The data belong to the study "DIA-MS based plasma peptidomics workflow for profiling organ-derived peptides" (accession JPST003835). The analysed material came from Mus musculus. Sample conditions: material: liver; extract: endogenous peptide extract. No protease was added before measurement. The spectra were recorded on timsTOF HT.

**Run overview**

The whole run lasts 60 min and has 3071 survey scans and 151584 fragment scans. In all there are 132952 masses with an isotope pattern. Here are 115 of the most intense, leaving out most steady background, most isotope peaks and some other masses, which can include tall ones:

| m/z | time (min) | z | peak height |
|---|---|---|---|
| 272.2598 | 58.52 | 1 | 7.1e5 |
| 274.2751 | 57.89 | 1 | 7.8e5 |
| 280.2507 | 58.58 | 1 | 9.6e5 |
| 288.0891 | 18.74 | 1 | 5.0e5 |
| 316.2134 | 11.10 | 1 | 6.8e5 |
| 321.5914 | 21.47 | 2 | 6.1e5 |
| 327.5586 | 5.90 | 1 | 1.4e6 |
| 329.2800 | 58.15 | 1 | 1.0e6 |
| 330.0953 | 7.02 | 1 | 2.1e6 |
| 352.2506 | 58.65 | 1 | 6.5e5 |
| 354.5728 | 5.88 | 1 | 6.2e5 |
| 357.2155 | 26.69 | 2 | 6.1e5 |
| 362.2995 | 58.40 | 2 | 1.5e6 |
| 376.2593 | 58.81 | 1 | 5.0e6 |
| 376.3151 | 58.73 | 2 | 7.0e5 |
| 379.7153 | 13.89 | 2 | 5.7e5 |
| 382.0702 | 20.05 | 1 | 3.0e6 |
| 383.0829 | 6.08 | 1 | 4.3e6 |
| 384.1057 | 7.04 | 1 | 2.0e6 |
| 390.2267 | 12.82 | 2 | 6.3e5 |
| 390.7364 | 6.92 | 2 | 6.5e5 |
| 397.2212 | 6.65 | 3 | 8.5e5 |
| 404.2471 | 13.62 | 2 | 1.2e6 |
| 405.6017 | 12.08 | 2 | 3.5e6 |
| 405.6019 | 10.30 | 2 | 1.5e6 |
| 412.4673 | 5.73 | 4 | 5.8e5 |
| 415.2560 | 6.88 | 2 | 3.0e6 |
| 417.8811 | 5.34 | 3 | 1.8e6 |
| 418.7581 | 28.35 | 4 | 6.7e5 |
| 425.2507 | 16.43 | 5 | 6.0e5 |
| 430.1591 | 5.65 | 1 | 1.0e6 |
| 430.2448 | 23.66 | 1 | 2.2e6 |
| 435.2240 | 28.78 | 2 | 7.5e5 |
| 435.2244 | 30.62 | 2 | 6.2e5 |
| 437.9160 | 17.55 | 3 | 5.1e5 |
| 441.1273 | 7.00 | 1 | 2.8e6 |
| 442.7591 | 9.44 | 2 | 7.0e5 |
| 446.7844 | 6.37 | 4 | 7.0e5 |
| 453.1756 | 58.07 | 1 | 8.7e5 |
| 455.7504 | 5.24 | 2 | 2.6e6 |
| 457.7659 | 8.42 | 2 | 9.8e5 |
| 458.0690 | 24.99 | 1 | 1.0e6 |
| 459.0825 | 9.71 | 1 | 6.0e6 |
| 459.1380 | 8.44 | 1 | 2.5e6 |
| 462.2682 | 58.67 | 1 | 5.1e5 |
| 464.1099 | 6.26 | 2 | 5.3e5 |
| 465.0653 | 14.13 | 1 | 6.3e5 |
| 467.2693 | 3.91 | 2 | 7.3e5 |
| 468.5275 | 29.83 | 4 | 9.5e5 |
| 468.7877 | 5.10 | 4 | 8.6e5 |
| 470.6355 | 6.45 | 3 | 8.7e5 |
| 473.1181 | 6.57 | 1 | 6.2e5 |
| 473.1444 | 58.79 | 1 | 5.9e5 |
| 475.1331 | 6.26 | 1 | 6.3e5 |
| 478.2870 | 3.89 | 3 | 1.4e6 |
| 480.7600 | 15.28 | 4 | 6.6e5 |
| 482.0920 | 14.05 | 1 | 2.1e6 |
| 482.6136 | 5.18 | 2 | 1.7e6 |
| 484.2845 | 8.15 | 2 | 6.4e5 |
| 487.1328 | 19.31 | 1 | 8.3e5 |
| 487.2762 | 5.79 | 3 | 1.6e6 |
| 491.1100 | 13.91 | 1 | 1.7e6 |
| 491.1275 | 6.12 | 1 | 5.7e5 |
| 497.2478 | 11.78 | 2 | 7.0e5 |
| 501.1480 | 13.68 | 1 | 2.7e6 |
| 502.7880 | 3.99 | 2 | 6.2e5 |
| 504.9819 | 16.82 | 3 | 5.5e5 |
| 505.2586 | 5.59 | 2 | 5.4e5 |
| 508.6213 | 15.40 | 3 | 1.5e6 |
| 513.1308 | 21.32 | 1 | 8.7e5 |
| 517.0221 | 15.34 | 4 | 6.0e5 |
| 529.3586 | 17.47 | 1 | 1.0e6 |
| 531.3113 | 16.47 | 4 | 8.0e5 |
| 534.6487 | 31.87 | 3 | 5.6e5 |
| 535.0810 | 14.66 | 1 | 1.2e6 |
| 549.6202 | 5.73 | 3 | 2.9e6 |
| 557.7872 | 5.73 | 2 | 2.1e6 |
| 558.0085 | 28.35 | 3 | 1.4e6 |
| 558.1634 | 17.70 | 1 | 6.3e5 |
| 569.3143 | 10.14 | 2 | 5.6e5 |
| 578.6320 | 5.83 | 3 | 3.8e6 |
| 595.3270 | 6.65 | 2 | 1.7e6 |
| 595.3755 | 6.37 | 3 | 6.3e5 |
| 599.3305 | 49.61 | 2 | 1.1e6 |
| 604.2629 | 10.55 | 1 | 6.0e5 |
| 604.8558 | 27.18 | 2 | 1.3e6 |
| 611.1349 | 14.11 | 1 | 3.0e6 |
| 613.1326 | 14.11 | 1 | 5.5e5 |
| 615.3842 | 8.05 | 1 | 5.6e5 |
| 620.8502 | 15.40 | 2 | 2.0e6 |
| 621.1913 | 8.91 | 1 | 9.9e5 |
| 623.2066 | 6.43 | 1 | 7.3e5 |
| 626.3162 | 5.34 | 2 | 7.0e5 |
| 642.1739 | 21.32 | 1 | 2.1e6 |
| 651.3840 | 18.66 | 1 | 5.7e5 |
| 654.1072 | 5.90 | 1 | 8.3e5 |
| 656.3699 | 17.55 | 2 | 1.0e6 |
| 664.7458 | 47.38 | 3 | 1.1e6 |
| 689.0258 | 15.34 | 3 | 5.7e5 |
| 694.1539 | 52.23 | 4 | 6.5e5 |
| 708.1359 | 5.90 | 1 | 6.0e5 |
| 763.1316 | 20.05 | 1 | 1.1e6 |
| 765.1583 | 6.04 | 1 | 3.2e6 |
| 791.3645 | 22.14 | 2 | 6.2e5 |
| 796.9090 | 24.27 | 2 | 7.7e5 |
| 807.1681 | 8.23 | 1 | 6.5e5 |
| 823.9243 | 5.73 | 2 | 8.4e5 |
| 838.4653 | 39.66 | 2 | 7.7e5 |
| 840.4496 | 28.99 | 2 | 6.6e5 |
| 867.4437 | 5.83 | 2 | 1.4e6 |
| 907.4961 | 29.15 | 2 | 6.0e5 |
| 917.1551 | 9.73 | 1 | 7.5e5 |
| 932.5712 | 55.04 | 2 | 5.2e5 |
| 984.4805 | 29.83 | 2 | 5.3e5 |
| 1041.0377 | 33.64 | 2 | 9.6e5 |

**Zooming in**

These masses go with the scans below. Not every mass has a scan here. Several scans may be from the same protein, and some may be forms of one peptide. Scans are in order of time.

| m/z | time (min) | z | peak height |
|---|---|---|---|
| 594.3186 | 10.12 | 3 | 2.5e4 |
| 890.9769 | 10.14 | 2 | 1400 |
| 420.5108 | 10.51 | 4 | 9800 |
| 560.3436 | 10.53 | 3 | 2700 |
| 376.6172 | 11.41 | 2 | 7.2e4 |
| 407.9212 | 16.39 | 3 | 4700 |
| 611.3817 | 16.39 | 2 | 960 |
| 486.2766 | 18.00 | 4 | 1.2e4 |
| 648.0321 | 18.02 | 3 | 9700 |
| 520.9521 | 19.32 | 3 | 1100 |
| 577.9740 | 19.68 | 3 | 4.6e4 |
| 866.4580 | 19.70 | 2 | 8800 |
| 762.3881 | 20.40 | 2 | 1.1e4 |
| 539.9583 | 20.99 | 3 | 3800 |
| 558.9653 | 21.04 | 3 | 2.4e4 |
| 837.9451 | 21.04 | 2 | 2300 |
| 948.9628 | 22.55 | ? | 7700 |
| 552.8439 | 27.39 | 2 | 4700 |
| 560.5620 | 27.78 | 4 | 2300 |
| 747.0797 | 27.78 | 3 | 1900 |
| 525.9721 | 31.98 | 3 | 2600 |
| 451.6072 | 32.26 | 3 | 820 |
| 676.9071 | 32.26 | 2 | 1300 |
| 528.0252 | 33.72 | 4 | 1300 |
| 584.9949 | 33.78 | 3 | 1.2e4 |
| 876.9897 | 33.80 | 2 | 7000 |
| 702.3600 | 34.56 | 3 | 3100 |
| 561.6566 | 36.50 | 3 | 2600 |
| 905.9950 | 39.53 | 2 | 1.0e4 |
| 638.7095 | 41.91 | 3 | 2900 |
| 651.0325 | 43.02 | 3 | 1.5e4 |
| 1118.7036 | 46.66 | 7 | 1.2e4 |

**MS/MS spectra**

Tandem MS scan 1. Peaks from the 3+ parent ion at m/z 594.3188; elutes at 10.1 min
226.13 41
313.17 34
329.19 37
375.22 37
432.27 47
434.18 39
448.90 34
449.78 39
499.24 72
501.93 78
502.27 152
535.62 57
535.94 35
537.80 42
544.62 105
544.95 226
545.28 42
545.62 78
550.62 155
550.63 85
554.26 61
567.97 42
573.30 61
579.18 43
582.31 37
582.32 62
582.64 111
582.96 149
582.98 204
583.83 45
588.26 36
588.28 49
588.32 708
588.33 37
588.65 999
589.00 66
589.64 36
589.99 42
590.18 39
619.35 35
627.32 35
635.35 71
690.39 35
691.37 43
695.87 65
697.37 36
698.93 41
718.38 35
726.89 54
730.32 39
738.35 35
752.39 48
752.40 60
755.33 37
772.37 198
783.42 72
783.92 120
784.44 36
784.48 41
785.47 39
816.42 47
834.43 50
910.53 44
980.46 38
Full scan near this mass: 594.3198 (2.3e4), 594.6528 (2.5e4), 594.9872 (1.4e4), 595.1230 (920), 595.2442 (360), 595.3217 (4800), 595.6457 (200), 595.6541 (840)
Best candidate: QSLAKKQPQPYHNEL, probability 99%
Source protein: Carboxylesterase 1F (Ces1f, Q91WU0)
What each peak is: y6+ 772.37; y8++ +PQ 499.24; y10++ +KQ 627.32; y11++ +K 691.37; y12++ +A 726.89; y13++ +L 783.42; b3+ +QSL 329.19; b7+ 784.48; b11++ 635.35; y6-NH3+ 755.33; y8-NH3+ 980.46; y9-H2O++ 554.26; y12-NH3++ 718.38; b8-H2O++ 432.27; b13-NH3++ 752.39; b14-H2O++ 816.42; precursor-H2O+++ 588.32; precursor-NH3+++ 588.65; y13++ isotope 783.92

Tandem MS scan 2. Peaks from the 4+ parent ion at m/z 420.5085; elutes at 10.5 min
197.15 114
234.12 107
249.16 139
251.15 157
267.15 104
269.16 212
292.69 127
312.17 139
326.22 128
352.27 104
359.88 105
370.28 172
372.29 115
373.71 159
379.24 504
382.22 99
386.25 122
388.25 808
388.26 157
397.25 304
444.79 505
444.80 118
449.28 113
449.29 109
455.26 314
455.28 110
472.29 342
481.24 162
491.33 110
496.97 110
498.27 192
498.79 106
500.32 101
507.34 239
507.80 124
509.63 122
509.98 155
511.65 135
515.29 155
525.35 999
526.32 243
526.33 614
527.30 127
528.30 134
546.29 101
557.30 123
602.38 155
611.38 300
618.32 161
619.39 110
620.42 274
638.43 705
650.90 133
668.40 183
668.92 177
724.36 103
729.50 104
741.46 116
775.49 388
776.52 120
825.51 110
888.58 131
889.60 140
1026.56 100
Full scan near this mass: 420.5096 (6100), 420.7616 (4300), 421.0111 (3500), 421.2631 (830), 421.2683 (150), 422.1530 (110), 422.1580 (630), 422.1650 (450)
Best candidate: KSKNGIYLHLKKLH, probability 99%
Source protein: Cytochrome P450 4A10 (Cyp4a10, O88833)
What each peak is: y2+ +LH 269.16; y3+ +K 397.25; y4+ +K 525.35; y5+ +L 638.43; y6+ +H 775.49; y6++ 388.25; y7+ +L 888.58; y7++ 444.79; y8++ +Y 526.32; y10++ +GI 611.38; y11++ +N 668.40; b5+ 515.29; y4-H2O+ 507.34; b3-H2O+ 326.22; b5-NH3+ 498.27; int. LKK 370.28

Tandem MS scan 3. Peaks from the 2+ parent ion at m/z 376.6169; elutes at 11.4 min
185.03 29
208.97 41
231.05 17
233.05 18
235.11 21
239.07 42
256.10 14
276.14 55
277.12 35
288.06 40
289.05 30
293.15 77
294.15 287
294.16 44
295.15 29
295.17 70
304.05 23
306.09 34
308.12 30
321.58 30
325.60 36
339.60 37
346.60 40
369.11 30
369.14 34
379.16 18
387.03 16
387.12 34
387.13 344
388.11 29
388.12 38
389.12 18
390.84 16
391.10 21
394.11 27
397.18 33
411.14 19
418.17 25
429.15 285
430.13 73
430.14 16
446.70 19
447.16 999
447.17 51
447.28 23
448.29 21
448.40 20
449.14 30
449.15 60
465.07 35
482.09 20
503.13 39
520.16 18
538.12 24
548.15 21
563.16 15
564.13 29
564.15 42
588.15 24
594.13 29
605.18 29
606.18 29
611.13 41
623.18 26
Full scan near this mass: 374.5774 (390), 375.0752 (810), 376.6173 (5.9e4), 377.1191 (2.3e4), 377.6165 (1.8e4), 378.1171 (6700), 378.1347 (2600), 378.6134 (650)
Best candidate: none found

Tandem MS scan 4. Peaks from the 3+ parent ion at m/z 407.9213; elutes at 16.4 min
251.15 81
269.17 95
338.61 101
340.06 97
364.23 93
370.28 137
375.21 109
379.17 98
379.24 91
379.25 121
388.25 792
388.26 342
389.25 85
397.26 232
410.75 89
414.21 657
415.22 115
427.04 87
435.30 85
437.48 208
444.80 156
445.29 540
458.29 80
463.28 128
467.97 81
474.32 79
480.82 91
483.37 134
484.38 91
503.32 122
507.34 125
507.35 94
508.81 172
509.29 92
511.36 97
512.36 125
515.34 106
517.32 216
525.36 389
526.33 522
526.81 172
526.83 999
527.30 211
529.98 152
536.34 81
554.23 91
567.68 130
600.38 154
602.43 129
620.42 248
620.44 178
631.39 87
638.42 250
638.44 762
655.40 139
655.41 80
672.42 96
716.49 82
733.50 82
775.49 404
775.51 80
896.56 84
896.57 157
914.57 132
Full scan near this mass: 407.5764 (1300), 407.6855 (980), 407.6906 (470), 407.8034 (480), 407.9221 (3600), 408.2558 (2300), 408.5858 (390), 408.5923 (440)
Against scan 2, this peptide measures about 457.26 Da lighter. Recurring here: scan 2's y2+, y3+, y4+, y5+, y6+, y6++, y7++ and y8++.
Best candidate: GIYLHLKKLH, probability 99%
Source protein: Cytochrome P450 4A10 (Cyp4a10, O88833)
What each peak is: y2+ +LH 269.17; y3+ +K 397.26; y4+ +K 525.36; y5+ +L 638.44; y6+ +H 775.49; y6++ 388.25; y7++ +L 444.80; y8++ +Y 526.33; y2-H2O+ 251.15; y3-H2O+ 379.25; y4-H2O+ 507.34; int. LHL 364.23; int. LKK 370.28; int. YLH 414.21; int. LKKL 483.37

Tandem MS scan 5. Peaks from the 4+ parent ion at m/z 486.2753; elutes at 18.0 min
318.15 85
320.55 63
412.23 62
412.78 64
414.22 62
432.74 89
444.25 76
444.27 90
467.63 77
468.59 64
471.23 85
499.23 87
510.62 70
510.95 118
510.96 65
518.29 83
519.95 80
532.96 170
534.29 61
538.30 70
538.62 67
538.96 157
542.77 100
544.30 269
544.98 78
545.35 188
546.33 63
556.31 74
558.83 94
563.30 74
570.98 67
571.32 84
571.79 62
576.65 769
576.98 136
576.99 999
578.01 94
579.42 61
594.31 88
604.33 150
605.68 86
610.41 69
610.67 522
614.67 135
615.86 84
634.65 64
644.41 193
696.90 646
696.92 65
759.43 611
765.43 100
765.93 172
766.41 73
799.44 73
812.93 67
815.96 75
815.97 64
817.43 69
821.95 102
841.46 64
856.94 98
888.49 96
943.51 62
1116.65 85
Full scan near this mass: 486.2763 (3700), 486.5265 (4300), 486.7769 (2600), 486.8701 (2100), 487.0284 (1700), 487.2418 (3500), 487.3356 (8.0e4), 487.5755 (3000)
Best candidate: LTPTHYLTKQDVERLK, probability 99%
Source protein: Dolichyl-diphosphooligosaccharide--protein glycosyltransferase subunit 2 (Rpn2, Q9DBG6)
What each peak is: y4+ 545.35; y5+ +V 644.41; y6+ +D 759.43; y7++ +Q 444.25; y9+ +TK 1116.65; y9++ 558.83; y11++ +YL 696.90; y12++ +H 765.43; y12+++ 510.62; y13++ +T 815.96; y13+++ 544.30; y14+++ +P 576.65; y14++++ 432.74; int. PTHY 499.23; y12+++ isotope 510.95; y14+++ isotope 576.99; y12++ isotope 765.93

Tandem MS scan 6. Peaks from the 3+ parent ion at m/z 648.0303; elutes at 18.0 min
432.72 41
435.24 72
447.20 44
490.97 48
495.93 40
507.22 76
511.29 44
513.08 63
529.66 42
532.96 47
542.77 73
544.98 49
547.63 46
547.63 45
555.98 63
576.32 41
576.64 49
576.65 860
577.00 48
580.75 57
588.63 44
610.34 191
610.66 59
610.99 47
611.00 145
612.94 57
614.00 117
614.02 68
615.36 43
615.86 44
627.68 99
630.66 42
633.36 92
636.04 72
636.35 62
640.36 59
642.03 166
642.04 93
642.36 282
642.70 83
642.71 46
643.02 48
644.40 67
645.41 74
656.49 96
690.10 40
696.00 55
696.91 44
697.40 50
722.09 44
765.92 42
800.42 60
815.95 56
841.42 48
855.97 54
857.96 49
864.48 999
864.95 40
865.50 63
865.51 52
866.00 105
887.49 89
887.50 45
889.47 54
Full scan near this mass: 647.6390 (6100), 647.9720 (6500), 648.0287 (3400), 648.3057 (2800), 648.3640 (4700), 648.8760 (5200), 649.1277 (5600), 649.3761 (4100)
Same neutral mass as scan 5, at another charge and at about the same time. Recurring here: that scan's y5+, y13++ and y14+++.
Best candidate: LTPTHYLTKQDVERLK, probability 90%
Source protein: Dolichyl-diphosphooligosaccharide--protein glycosyltransferase subunit 2 (Rpn2, Q9DBG6)
What each peak is: y5+ 644.40; y7+ +QD 887.50; y10++ +LTK 615.36; y13++ +THY 815.95; y14++ +P 864.48; y14+++ 576.65; y15+++ +T 610.34; y7-H2O++ 435.24; y14-NH3++ 855.97; b15-H2O++ 889.47; precursor-H2O+++ 642.03; precursor-NH3+++ 642.36; y10++ isotope 615.86

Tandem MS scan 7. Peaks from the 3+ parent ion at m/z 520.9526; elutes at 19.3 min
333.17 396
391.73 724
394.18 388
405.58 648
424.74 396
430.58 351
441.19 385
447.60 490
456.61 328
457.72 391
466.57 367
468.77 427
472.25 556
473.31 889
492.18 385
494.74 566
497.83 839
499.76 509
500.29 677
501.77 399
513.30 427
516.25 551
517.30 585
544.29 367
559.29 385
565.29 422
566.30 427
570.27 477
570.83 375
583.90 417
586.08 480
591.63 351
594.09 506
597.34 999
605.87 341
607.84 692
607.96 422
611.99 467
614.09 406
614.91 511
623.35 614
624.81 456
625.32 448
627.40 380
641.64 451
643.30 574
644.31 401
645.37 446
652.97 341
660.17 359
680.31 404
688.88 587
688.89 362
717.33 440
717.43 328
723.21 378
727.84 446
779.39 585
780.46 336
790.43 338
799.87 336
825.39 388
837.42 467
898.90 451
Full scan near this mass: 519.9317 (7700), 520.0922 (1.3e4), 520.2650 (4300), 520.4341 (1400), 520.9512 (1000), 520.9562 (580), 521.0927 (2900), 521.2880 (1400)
Best candidate: PSSPPVVDTAHGKVLG, probability 90%
Source protein: Carboxylesterase 1F (Ces1f, Q91WU0)
What each peak is: y5+ 473.31; y13++ 645.37; y14++ +S 688.88; b8+ 779.39

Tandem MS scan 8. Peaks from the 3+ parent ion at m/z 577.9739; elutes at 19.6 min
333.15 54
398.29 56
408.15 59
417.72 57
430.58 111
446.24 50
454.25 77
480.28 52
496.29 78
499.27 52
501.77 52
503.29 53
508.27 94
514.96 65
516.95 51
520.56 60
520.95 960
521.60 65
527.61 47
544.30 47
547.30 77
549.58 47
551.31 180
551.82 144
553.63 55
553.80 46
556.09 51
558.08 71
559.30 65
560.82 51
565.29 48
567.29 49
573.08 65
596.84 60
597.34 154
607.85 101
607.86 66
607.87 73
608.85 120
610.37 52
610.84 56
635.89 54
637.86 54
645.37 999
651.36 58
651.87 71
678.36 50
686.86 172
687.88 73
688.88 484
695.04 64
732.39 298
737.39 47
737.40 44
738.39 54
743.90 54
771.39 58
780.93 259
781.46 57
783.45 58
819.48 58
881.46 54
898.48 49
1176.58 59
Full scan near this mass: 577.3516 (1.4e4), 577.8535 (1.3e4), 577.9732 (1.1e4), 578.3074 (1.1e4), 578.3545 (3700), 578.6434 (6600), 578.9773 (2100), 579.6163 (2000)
Best candidate: GNPSSPPVVDTAHGKVLG, probability 90%
Source protein: Carboxylesterase 1F (Ces1f, Q91WU0)
What each peak is: y6+ 610.37; y12++ 596.84; y13++ +P 645.37; y14++ +S 688.88; y15++ +S 732.39; y16++ +P 780.93; y16+++ 520.95

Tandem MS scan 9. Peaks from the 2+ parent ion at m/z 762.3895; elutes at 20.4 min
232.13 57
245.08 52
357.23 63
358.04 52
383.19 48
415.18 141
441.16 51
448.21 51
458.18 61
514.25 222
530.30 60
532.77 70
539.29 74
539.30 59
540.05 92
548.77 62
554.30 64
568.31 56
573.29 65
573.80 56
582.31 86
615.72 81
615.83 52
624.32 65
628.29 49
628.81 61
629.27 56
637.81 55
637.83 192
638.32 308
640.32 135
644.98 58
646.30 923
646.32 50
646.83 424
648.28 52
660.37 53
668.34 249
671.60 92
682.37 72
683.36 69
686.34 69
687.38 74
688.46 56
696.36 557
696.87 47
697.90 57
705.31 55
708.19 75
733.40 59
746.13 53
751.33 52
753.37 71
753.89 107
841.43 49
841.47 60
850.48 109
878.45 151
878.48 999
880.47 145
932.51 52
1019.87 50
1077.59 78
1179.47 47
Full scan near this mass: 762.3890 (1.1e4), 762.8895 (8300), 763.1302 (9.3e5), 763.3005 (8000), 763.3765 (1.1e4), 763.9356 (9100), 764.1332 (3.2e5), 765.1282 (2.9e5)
Best candidate: TPRPTDPIPTSEVN, probability 99%
Source protein: Golgi-specific brefeldin A-resistance guanine nucleotide exchange factor 1 (Gbf1, Q6DFZ1)
What each peak is: y2+ +VN 232.13; y4+ +SE 448.21; y6+ +PT 646.30; b6+ 668.34; b7++ +P 383.19; b8+ +I 878.48; b11++ +PTS 582.31; b12++ +E 646.83; b13++ +V 696.36; y6-H2O+ 628.29; y6-NH3+ 629.27; b11-NH3++ 573.80; b12-H2O++ 637.83; b12-NH3++ 638.32; a8+ 850.48; precursor-NH3++ 753.89; int. PTSEV 514.25

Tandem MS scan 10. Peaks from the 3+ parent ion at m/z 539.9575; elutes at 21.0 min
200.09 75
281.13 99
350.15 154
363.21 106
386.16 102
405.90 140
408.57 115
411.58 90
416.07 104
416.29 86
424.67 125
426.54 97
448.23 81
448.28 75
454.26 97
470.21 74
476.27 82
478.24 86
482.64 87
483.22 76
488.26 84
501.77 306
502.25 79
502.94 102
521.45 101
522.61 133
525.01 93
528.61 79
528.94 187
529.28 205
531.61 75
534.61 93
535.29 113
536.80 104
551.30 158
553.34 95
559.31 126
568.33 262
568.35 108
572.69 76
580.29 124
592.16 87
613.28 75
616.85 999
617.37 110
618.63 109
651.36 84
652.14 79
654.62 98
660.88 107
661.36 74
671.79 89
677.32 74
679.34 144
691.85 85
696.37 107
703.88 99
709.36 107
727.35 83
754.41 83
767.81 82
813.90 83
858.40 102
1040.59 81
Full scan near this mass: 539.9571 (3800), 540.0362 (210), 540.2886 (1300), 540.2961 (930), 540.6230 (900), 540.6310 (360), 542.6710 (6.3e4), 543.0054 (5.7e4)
Best candidate: NPSSPPVVDTAHGKVL, probability 90%
Source protein: Carboxylesterase 1F (Ces1f, Q91WU0)
What each peak is: y4+ 416.29; y5+ +H 553.34; y7++ +TA 363.21; y11++ 568.33; y12++ +P 616.85; y14++ +SS 703.88; b4+ 386.16; b5+ +P 483.22; b7+ +PV 679.34; y13-H2O++ 651.36; b3-H2O+ 281.13

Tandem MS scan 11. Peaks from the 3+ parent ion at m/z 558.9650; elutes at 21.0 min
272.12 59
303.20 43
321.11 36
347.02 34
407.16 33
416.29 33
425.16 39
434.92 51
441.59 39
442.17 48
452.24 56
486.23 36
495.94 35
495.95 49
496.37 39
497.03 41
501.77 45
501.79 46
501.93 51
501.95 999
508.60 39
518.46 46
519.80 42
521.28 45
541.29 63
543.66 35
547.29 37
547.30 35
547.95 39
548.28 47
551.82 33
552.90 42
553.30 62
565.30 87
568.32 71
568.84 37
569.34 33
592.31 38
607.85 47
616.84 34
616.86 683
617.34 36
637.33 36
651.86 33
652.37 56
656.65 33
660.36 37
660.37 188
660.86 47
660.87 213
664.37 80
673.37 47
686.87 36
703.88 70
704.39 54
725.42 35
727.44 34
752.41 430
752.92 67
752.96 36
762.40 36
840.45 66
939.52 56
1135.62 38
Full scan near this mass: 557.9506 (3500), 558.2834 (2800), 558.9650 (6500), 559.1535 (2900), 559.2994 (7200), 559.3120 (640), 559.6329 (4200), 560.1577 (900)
Relative to scan 10, the neutral mass is about 57.02 Da heavier. The peaks in common include that scan's y4+, y11++, y12++ and y14++.
Best candidate: GNPSSPPVVDTAHGKVL, probability 99%
Source protein: Carboxylesterase 1F (Ces1f, Q91WU0)
What each peak is: y4+ 416.29; y7+ +TAH 725.42; y8+ +D 840.45; y9+ +V 939.52; y10++ +V 519.80; y11++ +P 568.32; y12++ +P 616.86; y13++ +S 660.37; y14++ +S 703.88; y15++ +P 752.41; y15+++ 501.95; y12-H2O++ 607.85; y13-NH3++ 651.86; precursor-NH3+++ 553.30; int. PSS 272.12; int. PSSPPV 565.30; y13++ isotope 660.87

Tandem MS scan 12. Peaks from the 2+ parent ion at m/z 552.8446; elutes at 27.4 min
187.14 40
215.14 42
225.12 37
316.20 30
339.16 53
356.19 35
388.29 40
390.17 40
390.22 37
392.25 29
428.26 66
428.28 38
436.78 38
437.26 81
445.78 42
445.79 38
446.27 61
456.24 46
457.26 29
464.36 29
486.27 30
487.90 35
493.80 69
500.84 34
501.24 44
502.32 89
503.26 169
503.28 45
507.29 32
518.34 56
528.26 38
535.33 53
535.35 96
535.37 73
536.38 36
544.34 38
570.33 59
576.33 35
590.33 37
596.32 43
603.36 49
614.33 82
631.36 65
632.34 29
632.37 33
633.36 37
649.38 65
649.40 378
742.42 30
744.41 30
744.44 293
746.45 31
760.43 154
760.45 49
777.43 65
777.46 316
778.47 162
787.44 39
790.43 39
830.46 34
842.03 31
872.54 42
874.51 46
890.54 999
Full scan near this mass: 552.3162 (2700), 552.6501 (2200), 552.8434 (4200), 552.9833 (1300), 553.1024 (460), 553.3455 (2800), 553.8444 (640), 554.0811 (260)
Best candidate: TILQNFKLK, probability 99%
Source protein: Cytochrome P450, family 2, subfamily c, polypeptide 67 (Cyp2c67, Q569X9) (or a close relative)
What each peak is: y3+ +KLK 388.29; y4+ +F 535.37; y5+ +N 649.40; y6+ +Q 777.46; y7+ +L 890.54; y7++ 445.78; y8++ +I 502.32; b2+ +TI 215.14; b5+ +LQN 570.33; y4-NH3+ 518.34; y5-NH3+ 632.37; y6-NH3+ 760.43; y7-NH3++ 437.26; y8-NH3++ 493.80; int. LQN 356.19; int. LQNF 503.26

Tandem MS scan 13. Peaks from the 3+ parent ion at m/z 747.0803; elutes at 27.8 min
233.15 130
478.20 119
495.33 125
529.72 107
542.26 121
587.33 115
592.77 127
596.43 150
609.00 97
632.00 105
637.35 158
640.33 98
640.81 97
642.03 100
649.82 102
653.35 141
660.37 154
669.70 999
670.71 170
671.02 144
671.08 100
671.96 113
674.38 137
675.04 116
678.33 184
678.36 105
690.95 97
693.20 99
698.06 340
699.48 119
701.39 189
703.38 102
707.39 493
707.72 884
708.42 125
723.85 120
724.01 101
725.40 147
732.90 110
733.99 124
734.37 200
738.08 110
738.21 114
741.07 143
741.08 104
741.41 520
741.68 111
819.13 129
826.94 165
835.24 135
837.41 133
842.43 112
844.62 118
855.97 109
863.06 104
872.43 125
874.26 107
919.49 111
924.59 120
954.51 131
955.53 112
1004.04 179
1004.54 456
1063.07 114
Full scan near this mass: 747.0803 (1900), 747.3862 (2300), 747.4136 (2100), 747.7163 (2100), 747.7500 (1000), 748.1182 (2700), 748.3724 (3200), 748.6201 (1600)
Best candidate: [+42.0106]-THEEHHAAKTLGIGKAIAVLT, probability 90%
Source protein: ATP-dependent 6-phosphofructokinase, muscle type (Pfkm, P47857)
What each peak is: y2+ +LT 233.15; b8++ 478.20; b9++ +K 542.26; b10++ +T 592.77; b13++ +LGI 734.37; b15++ +GK 826.94; b18++ +AIA 954.51; b19++ +V 1004.04; y10-H2O+ 924.59; b11-NH3++ 640.81; precursor-H2O+++ 741.07; precursor-NH3+++ 741.41

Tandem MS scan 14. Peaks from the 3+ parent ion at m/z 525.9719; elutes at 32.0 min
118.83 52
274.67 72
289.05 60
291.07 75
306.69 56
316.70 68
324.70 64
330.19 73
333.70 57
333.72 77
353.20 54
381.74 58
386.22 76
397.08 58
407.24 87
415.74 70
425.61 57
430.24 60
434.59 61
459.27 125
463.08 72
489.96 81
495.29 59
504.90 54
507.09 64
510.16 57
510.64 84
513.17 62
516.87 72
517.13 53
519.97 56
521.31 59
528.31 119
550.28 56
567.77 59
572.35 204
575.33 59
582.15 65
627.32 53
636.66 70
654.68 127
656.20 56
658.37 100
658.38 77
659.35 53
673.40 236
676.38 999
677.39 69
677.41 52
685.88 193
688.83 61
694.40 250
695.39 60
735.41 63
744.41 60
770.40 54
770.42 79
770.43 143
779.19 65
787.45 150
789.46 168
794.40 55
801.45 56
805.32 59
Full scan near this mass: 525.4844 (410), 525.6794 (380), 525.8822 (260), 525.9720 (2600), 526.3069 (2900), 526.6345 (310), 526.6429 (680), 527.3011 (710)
Best candidate: ATRVFTINTLRNLG, probability 99%
Source protein: Cytochrome P450, family 2, subfamily c, polypeptide 67 (Cyp2c67, Q569X9)
What each peak is: y4+ 459.27; y5+ +L 572.35; y6+ +T 673.40; y7+ +N 787.45; b5+ 575.33; b6+ +T 676.38; b7+ +I 789.46; b12++ 694.40; y7-NH3+ 770.42; y13-NH3++ 744.41; b6-H2O+ 658.37; b6-NH3+ 659.35; b7-H2O++ 386.22; b12-NH3++ 685.88; precursor-H2O+++ 519.97

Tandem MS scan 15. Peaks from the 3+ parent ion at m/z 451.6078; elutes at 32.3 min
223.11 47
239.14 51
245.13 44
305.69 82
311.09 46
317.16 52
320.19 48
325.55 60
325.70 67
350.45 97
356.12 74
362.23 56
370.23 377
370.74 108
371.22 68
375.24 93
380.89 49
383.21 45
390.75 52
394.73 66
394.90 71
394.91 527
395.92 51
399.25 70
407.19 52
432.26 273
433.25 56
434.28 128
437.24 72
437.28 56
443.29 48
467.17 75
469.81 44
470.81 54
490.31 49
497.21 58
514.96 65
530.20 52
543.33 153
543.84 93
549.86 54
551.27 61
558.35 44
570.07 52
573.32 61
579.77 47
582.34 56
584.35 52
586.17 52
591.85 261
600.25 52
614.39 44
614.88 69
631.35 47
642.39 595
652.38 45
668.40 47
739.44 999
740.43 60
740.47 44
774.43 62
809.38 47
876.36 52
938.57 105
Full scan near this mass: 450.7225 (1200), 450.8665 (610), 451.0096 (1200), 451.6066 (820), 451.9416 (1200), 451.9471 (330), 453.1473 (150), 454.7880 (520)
Best candidate: GIPFAKPPLGSLR, probability 99%
Source protein: Carboxylesterase 1F (Ces1f, Q91WU0)
What each peak is: y4+ 432.26; y6+ +PL 642.39; y7+ +P 739.44; y7++ 370.23; y8++ +K 434.28; y9+ +A 938.57; y10++ +F 543.33; y11++ +P 591.85; y11+++ 394.91; int. PF 245.13

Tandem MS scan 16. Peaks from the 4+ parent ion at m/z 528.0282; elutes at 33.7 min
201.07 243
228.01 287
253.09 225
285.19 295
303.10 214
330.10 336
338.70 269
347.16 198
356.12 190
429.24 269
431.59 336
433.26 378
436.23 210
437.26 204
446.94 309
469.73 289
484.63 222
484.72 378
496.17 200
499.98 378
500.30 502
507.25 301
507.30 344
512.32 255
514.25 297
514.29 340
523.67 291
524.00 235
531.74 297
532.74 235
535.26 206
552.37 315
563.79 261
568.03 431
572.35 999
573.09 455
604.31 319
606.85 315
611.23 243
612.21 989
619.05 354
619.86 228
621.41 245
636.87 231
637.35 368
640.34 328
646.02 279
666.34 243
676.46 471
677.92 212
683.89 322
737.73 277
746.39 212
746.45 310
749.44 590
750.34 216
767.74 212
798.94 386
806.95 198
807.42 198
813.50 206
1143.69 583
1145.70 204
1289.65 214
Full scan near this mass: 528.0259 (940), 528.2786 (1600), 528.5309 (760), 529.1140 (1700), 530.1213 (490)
Best candidate: [+42.0106]-MEGHDPKEPEQLRKLFI, probability 90%
Source protein: Heterogeneous nuclear ribonucleoprotein A3 (Gm6793, B2RXM2)
What each peak is: y5+ 676.46; y9+ 1143.69; y9++ 572.35; y10++ +E 636.87; y12++ +PK 749.44; y13++ +D 806.95; y16+++ +EGH 646.02; b2+ +[+42.0106]-ME 303.10; b5+ +GHD 612.21

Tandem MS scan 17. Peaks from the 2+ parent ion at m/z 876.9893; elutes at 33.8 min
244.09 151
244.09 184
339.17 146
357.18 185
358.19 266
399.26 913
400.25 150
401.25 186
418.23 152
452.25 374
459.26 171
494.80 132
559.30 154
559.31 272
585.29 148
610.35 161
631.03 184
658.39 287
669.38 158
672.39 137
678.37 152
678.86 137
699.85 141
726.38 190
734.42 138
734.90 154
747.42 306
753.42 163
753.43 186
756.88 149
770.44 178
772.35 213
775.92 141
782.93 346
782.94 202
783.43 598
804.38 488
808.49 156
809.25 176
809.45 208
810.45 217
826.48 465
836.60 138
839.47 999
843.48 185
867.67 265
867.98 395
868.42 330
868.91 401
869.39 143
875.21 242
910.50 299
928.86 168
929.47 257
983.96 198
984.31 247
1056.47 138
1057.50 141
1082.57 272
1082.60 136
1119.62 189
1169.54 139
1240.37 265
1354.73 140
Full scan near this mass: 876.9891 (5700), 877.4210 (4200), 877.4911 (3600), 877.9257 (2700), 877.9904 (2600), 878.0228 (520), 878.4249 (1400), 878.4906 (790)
Best candidate: TASSVLLHTGQKMPLIG, probability 99%
Source protein: Aldo-keto reductase family 1 member A1 (Akr1a1, Q9JII6)
What each peak is: y4+ 399.26; y6+ +KM 658.39; y8+ +GQ 843.48; y14++ 747.42; b6+ 559.31; b7+ +L 672.39; b8+ +H 809.45; b9+ +T 910.50; b13+ 1354.73; b14++ +P 726.38; b15++ +L 782.93; b16++ +I 839.47; precursor-H2O++ 867.98; b15++ isotope 783.43; b8+ isotope 810.45

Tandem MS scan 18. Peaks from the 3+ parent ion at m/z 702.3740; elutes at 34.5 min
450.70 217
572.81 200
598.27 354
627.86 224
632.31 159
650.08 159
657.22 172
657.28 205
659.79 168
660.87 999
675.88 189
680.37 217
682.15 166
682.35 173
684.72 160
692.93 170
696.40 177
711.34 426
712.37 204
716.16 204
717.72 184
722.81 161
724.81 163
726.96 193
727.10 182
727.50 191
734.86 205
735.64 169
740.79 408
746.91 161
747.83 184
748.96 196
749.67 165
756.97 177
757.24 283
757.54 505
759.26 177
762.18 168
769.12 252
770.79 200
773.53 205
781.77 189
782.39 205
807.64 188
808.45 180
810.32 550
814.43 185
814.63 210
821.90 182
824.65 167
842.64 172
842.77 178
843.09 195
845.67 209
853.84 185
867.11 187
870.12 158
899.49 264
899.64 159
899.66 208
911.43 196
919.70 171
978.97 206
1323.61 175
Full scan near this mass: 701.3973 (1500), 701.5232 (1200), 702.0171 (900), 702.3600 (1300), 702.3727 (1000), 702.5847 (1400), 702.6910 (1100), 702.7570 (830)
Best candidate: unknown

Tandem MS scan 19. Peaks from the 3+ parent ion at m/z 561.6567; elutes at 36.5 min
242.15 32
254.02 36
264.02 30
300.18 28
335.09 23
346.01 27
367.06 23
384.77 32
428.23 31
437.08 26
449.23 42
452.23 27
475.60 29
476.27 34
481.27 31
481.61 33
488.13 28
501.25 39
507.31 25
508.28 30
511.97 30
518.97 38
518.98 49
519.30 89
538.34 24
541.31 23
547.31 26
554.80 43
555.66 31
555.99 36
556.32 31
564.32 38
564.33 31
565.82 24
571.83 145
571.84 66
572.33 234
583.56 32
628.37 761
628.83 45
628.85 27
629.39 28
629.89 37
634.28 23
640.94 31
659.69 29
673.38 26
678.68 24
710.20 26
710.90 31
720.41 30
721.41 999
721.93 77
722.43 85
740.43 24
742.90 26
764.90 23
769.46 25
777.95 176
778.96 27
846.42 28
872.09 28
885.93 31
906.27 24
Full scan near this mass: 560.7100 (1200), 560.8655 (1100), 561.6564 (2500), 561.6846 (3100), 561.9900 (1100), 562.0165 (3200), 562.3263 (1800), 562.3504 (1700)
Best candidate: GALWLMNELRRVPK, probability 90%
Source protein: Heme A synthase COX15 (Cox15, Q8BJ03)
What each peak is: y6++ 384.77; y9++ +MNE 571.83; y10++ +L 628.37; y11++ +W 721.41; y11+++ 481.27; y12++ +L 777.95; y12+++ 518.97; b3+ +GAL 242.15; b4+ +W 428.23; b5+ +L 541.31; b12++ 720.41; precursor-H2O+++ 555.66; y11+++ isotope 481.61; precursor-H2O+++ isotope 555.99

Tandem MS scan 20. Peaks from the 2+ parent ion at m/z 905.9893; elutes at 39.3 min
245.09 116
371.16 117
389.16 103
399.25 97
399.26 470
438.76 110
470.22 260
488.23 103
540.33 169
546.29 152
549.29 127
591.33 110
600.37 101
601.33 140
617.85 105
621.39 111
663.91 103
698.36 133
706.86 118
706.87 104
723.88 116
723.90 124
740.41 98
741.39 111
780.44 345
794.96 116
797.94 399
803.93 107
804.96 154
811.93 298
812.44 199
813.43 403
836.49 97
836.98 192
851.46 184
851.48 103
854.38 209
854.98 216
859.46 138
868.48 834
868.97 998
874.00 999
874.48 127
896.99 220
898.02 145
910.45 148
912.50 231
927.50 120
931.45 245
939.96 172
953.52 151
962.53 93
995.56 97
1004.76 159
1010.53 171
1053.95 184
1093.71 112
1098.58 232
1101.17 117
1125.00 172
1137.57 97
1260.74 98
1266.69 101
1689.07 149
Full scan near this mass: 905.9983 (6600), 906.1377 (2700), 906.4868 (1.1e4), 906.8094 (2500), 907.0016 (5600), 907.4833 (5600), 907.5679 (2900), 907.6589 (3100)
Compared with scan 17, the neutral mass is about 58.00 Da heavier. The peaks in common include scan 17's y4+. Moved by the same mass, divided by the ion's charge: scan 17's b15++ to 811.93, b16++ to 868.48.
Best candidate: [+42.0106]-TASSVLLHTGQKM[+15.9949]PLIG, probability 99%
Source protein: Aldo-keto reductase family 1 member A1 (Akr1a1, Q9JII6)
What each peak is: y4+ 399.26; y5+ +M[+15.9949] 546.29; y8+ +GQK 859.46; y10++ +HT 549.29; b4+ 389.16; b5+ +V 488.23; b6+ +L 601.33; b8+ +LH 851.46; b13++ 706.87; b15++ +PL 811.93; b16++ +I 868.48; b4-H2O+ 371.16; b5-H2O+ 470.22; b13-NH3++ 698.36; precursor-CH4SO++ 874.00; precursor-H2O++ 896.99; b16++ isotope 868.97

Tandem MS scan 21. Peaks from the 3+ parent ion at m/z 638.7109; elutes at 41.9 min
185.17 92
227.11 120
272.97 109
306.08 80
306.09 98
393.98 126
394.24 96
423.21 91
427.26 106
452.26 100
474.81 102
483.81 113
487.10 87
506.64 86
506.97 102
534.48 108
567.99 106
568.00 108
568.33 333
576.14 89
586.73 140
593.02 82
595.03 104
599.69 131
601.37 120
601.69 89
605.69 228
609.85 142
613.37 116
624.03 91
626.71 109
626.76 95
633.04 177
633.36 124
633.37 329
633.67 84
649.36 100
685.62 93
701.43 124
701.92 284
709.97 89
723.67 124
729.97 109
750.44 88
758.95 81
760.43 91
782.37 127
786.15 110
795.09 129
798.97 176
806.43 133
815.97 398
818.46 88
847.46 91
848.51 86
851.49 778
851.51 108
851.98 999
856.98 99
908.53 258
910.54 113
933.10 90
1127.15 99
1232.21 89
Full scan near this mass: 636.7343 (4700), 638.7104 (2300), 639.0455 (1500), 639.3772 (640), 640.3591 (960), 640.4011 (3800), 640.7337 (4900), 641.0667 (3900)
Best candidate: VLADLGRKITSALRSLSN, probability 90%
Source protein: Signal recognition particle subunit SRP54 (Srp54, P14576)
What each peak is: y7+ 760.43; y8+ +S 847.46; y13++ 701.92; y15++ +DL 815.97; y16++ +A 851.49; y16+++ 568.00; y17+++ +L 605.69; b8++ 427.26; b9++ +I 483.81; b12++ +TSA 613.37; b9-H2O++ 474.81; precursor-NH3+++ 633.04; precursor-NH3+++ isotope 633.37; y16++ isotope 851.98

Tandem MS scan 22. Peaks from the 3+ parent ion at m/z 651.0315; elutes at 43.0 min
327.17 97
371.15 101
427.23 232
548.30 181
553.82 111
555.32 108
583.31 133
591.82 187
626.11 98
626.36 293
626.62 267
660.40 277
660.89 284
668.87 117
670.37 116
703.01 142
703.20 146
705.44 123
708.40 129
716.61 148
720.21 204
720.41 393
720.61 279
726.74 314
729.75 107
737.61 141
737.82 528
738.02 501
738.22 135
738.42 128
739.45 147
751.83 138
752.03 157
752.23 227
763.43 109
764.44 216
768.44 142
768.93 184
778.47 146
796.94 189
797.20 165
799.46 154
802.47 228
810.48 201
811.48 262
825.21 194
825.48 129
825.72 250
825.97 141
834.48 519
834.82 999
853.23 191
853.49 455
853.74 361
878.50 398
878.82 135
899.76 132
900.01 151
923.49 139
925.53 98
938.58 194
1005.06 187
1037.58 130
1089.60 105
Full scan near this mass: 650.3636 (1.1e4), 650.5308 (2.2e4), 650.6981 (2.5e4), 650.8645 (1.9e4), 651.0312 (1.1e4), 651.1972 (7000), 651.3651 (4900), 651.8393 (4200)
Best candidate: TWKSEPGQVKAAIKHALS, probability 90%
Source protein: Aldo-keto reductase family 1 member A1 (Akr1a1, Q9JII6)
What each peak is: y4+ 427.23; y5+ +K 555.32; y7+ +AI 739.45; y8+ +A 810.48; y9+ +K 938.58; y13++ 660.40; y15++ +SE 768.44; y17++ +WK 925.53; y13++ isotope 660.89

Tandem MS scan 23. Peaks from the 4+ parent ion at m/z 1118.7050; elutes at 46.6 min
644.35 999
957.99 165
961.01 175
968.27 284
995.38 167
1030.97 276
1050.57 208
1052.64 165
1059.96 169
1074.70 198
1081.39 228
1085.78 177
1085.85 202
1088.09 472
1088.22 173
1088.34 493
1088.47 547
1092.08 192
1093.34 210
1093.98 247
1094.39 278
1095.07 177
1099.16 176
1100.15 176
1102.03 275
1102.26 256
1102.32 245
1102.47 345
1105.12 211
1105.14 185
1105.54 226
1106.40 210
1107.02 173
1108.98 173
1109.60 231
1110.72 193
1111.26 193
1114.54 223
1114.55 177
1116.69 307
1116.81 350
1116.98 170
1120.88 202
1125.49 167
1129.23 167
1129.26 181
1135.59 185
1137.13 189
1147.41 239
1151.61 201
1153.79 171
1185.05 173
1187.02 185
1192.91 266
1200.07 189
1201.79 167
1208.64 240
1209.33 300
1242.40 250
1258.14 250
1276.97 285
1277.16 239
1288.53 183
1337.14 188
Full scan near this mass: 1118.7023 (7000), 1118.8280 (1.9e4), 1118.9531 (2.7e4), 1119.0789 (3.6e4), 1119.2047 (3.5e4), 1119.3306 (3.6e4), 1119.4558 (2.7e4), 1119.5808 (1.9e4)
Best candidate: unknown

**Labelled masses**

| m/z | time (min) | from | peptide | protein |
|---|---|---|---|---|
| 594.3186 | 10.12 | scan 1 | QSLAKKQPQPYHNEL | Ces1f |
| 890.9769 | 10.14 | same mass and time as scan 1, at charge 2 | QSLAKKQPQPYHNEL | Ces1f |
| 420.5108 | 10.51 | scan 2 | KSKNGIYLHLKKLH | Cyp4a10 |
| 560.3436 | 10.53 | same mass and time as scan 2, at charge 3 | KSKNGIYLHLKKLH | Cyp4a10 |
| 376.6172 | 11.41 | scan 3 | not assigned | - |
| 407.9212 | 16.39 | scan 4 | GIYLHLKKLH | Cyp4a10 |
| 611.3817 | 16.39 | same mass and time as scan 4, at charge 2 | GIYLHLKKLH | Cyp4a10 |
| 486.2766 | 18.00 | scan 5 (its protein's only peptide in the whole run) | LTPTHYLTKQDVERLK | Rpn2 (rests on one peptide) |
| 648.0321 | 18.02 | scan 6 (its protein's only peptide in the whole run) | LTPTHYLTKQDVERLK | Rpn2 (rests on one peptide) |
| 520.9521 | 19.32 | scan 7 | PSSPPVVDTAHGKVLG | Ces1f |
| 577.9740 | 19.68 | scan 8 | GNPSSPPVVDTAHGKVLG | Ces1f |
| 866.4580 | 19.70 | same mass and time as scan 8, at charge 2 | GNPSSPPVVDTAHGKVLG | Ces1f |
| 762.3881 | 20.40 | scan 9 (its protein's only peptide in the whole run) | TPRPTDPIPTSEVN | Gbf1 (rests on one peptide) |
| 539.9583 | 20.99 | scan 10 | NPSSPPVVDTAHGKVL | Ces1f |
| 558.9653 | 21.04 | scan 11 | GNPSSPPVVDTAHGKVL | Ces1f |
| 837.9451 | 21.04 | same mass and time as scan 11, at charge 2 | GNPSSPPVVDTAHGKVL | Ces1f |
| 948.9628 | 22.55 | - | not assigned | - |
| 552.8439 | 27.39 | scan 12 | TILQNFKLK | Cyp2c67 (or a close relative) |
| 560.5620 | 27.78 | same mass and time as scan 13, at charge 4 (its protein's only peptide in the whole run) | [+42.0106]-THEEHHAAKTLGIGKAIAVLT | Pfkm (rests on one peptide) |
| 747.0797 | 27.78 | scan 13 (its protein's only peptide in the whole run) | [+42.0106]-THEEHHAAKTLGIGKAIAVLT | Pfkm (rests on one peptide) |
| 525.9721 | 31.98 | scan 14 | ATRVFTINTLRNLG | Cyp2c67 |
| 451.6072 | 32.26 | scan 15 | GIPFAKPPLGSLR | Ces1f |
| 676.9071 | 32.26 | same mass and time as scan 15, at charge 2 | GIPFAKPPLGSLR | Ces1f |
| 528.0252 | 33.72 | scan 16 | [+42.0106]-MEGHDPKEPEQLRKLFI | Heterogeneous nuclear ribonucleoprotein A3 (B2RXM2) |
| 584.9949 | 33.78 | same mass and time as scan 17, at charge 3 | TASSVLLHTGQKMPLIG | Akr1a1 |
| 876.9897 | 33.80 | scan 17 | TASSVLLHTGQKMPLIG | Akr1a1 |
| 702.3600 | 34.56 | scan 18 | not assigned | - |
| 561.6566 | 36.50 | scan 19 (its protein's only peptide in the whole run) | GALWLMNELRRVPK | Cox15 (rests on one peptide) |
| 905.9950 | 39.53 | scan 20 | [+42.0106]-TASSVLLHTGQKM[+15.9949]PLIG | Akr1a1 |
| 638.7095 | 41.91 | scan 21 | VLADLGRKITSALRSLSN | Srp54 |
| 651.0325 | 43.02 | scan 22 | TWKSEPGQVKAAIKHALS | Akr1a1 |
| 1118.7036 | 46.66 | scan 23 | not assigned | - |

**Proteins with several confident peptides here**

- Scans 1, 7, 8, 10, 11 and 15: 6 peptides of Carboxylesterase 1F (Ces1f, Q91WU0). These scans cover residues 18-35, 52-64 and 547-561 of its 561 residues.
- Scans 2 and 4: 2 peptides of Cytochrome P450 4A10 (Cyp4a10, O88833). These scans cover residues 496-509 of its 509 residues.
- Scans 12 and 14: 2 peptides of Cytochrome P450, family 2, subfamily c, polypeptide 67 (Cyp2c67, Q569X9). These scans cover residues 122-135 and 451-459 of its 491 residues. 1 of the peptides could also come from a close relative.
- Scans 17, 20 and 22: 2 peptides of Aldo-keto reductase family 1 member A1 (Akr1a1, Q9JII6). These scans cover residues 2-18 and 21-38 of its 325 residues.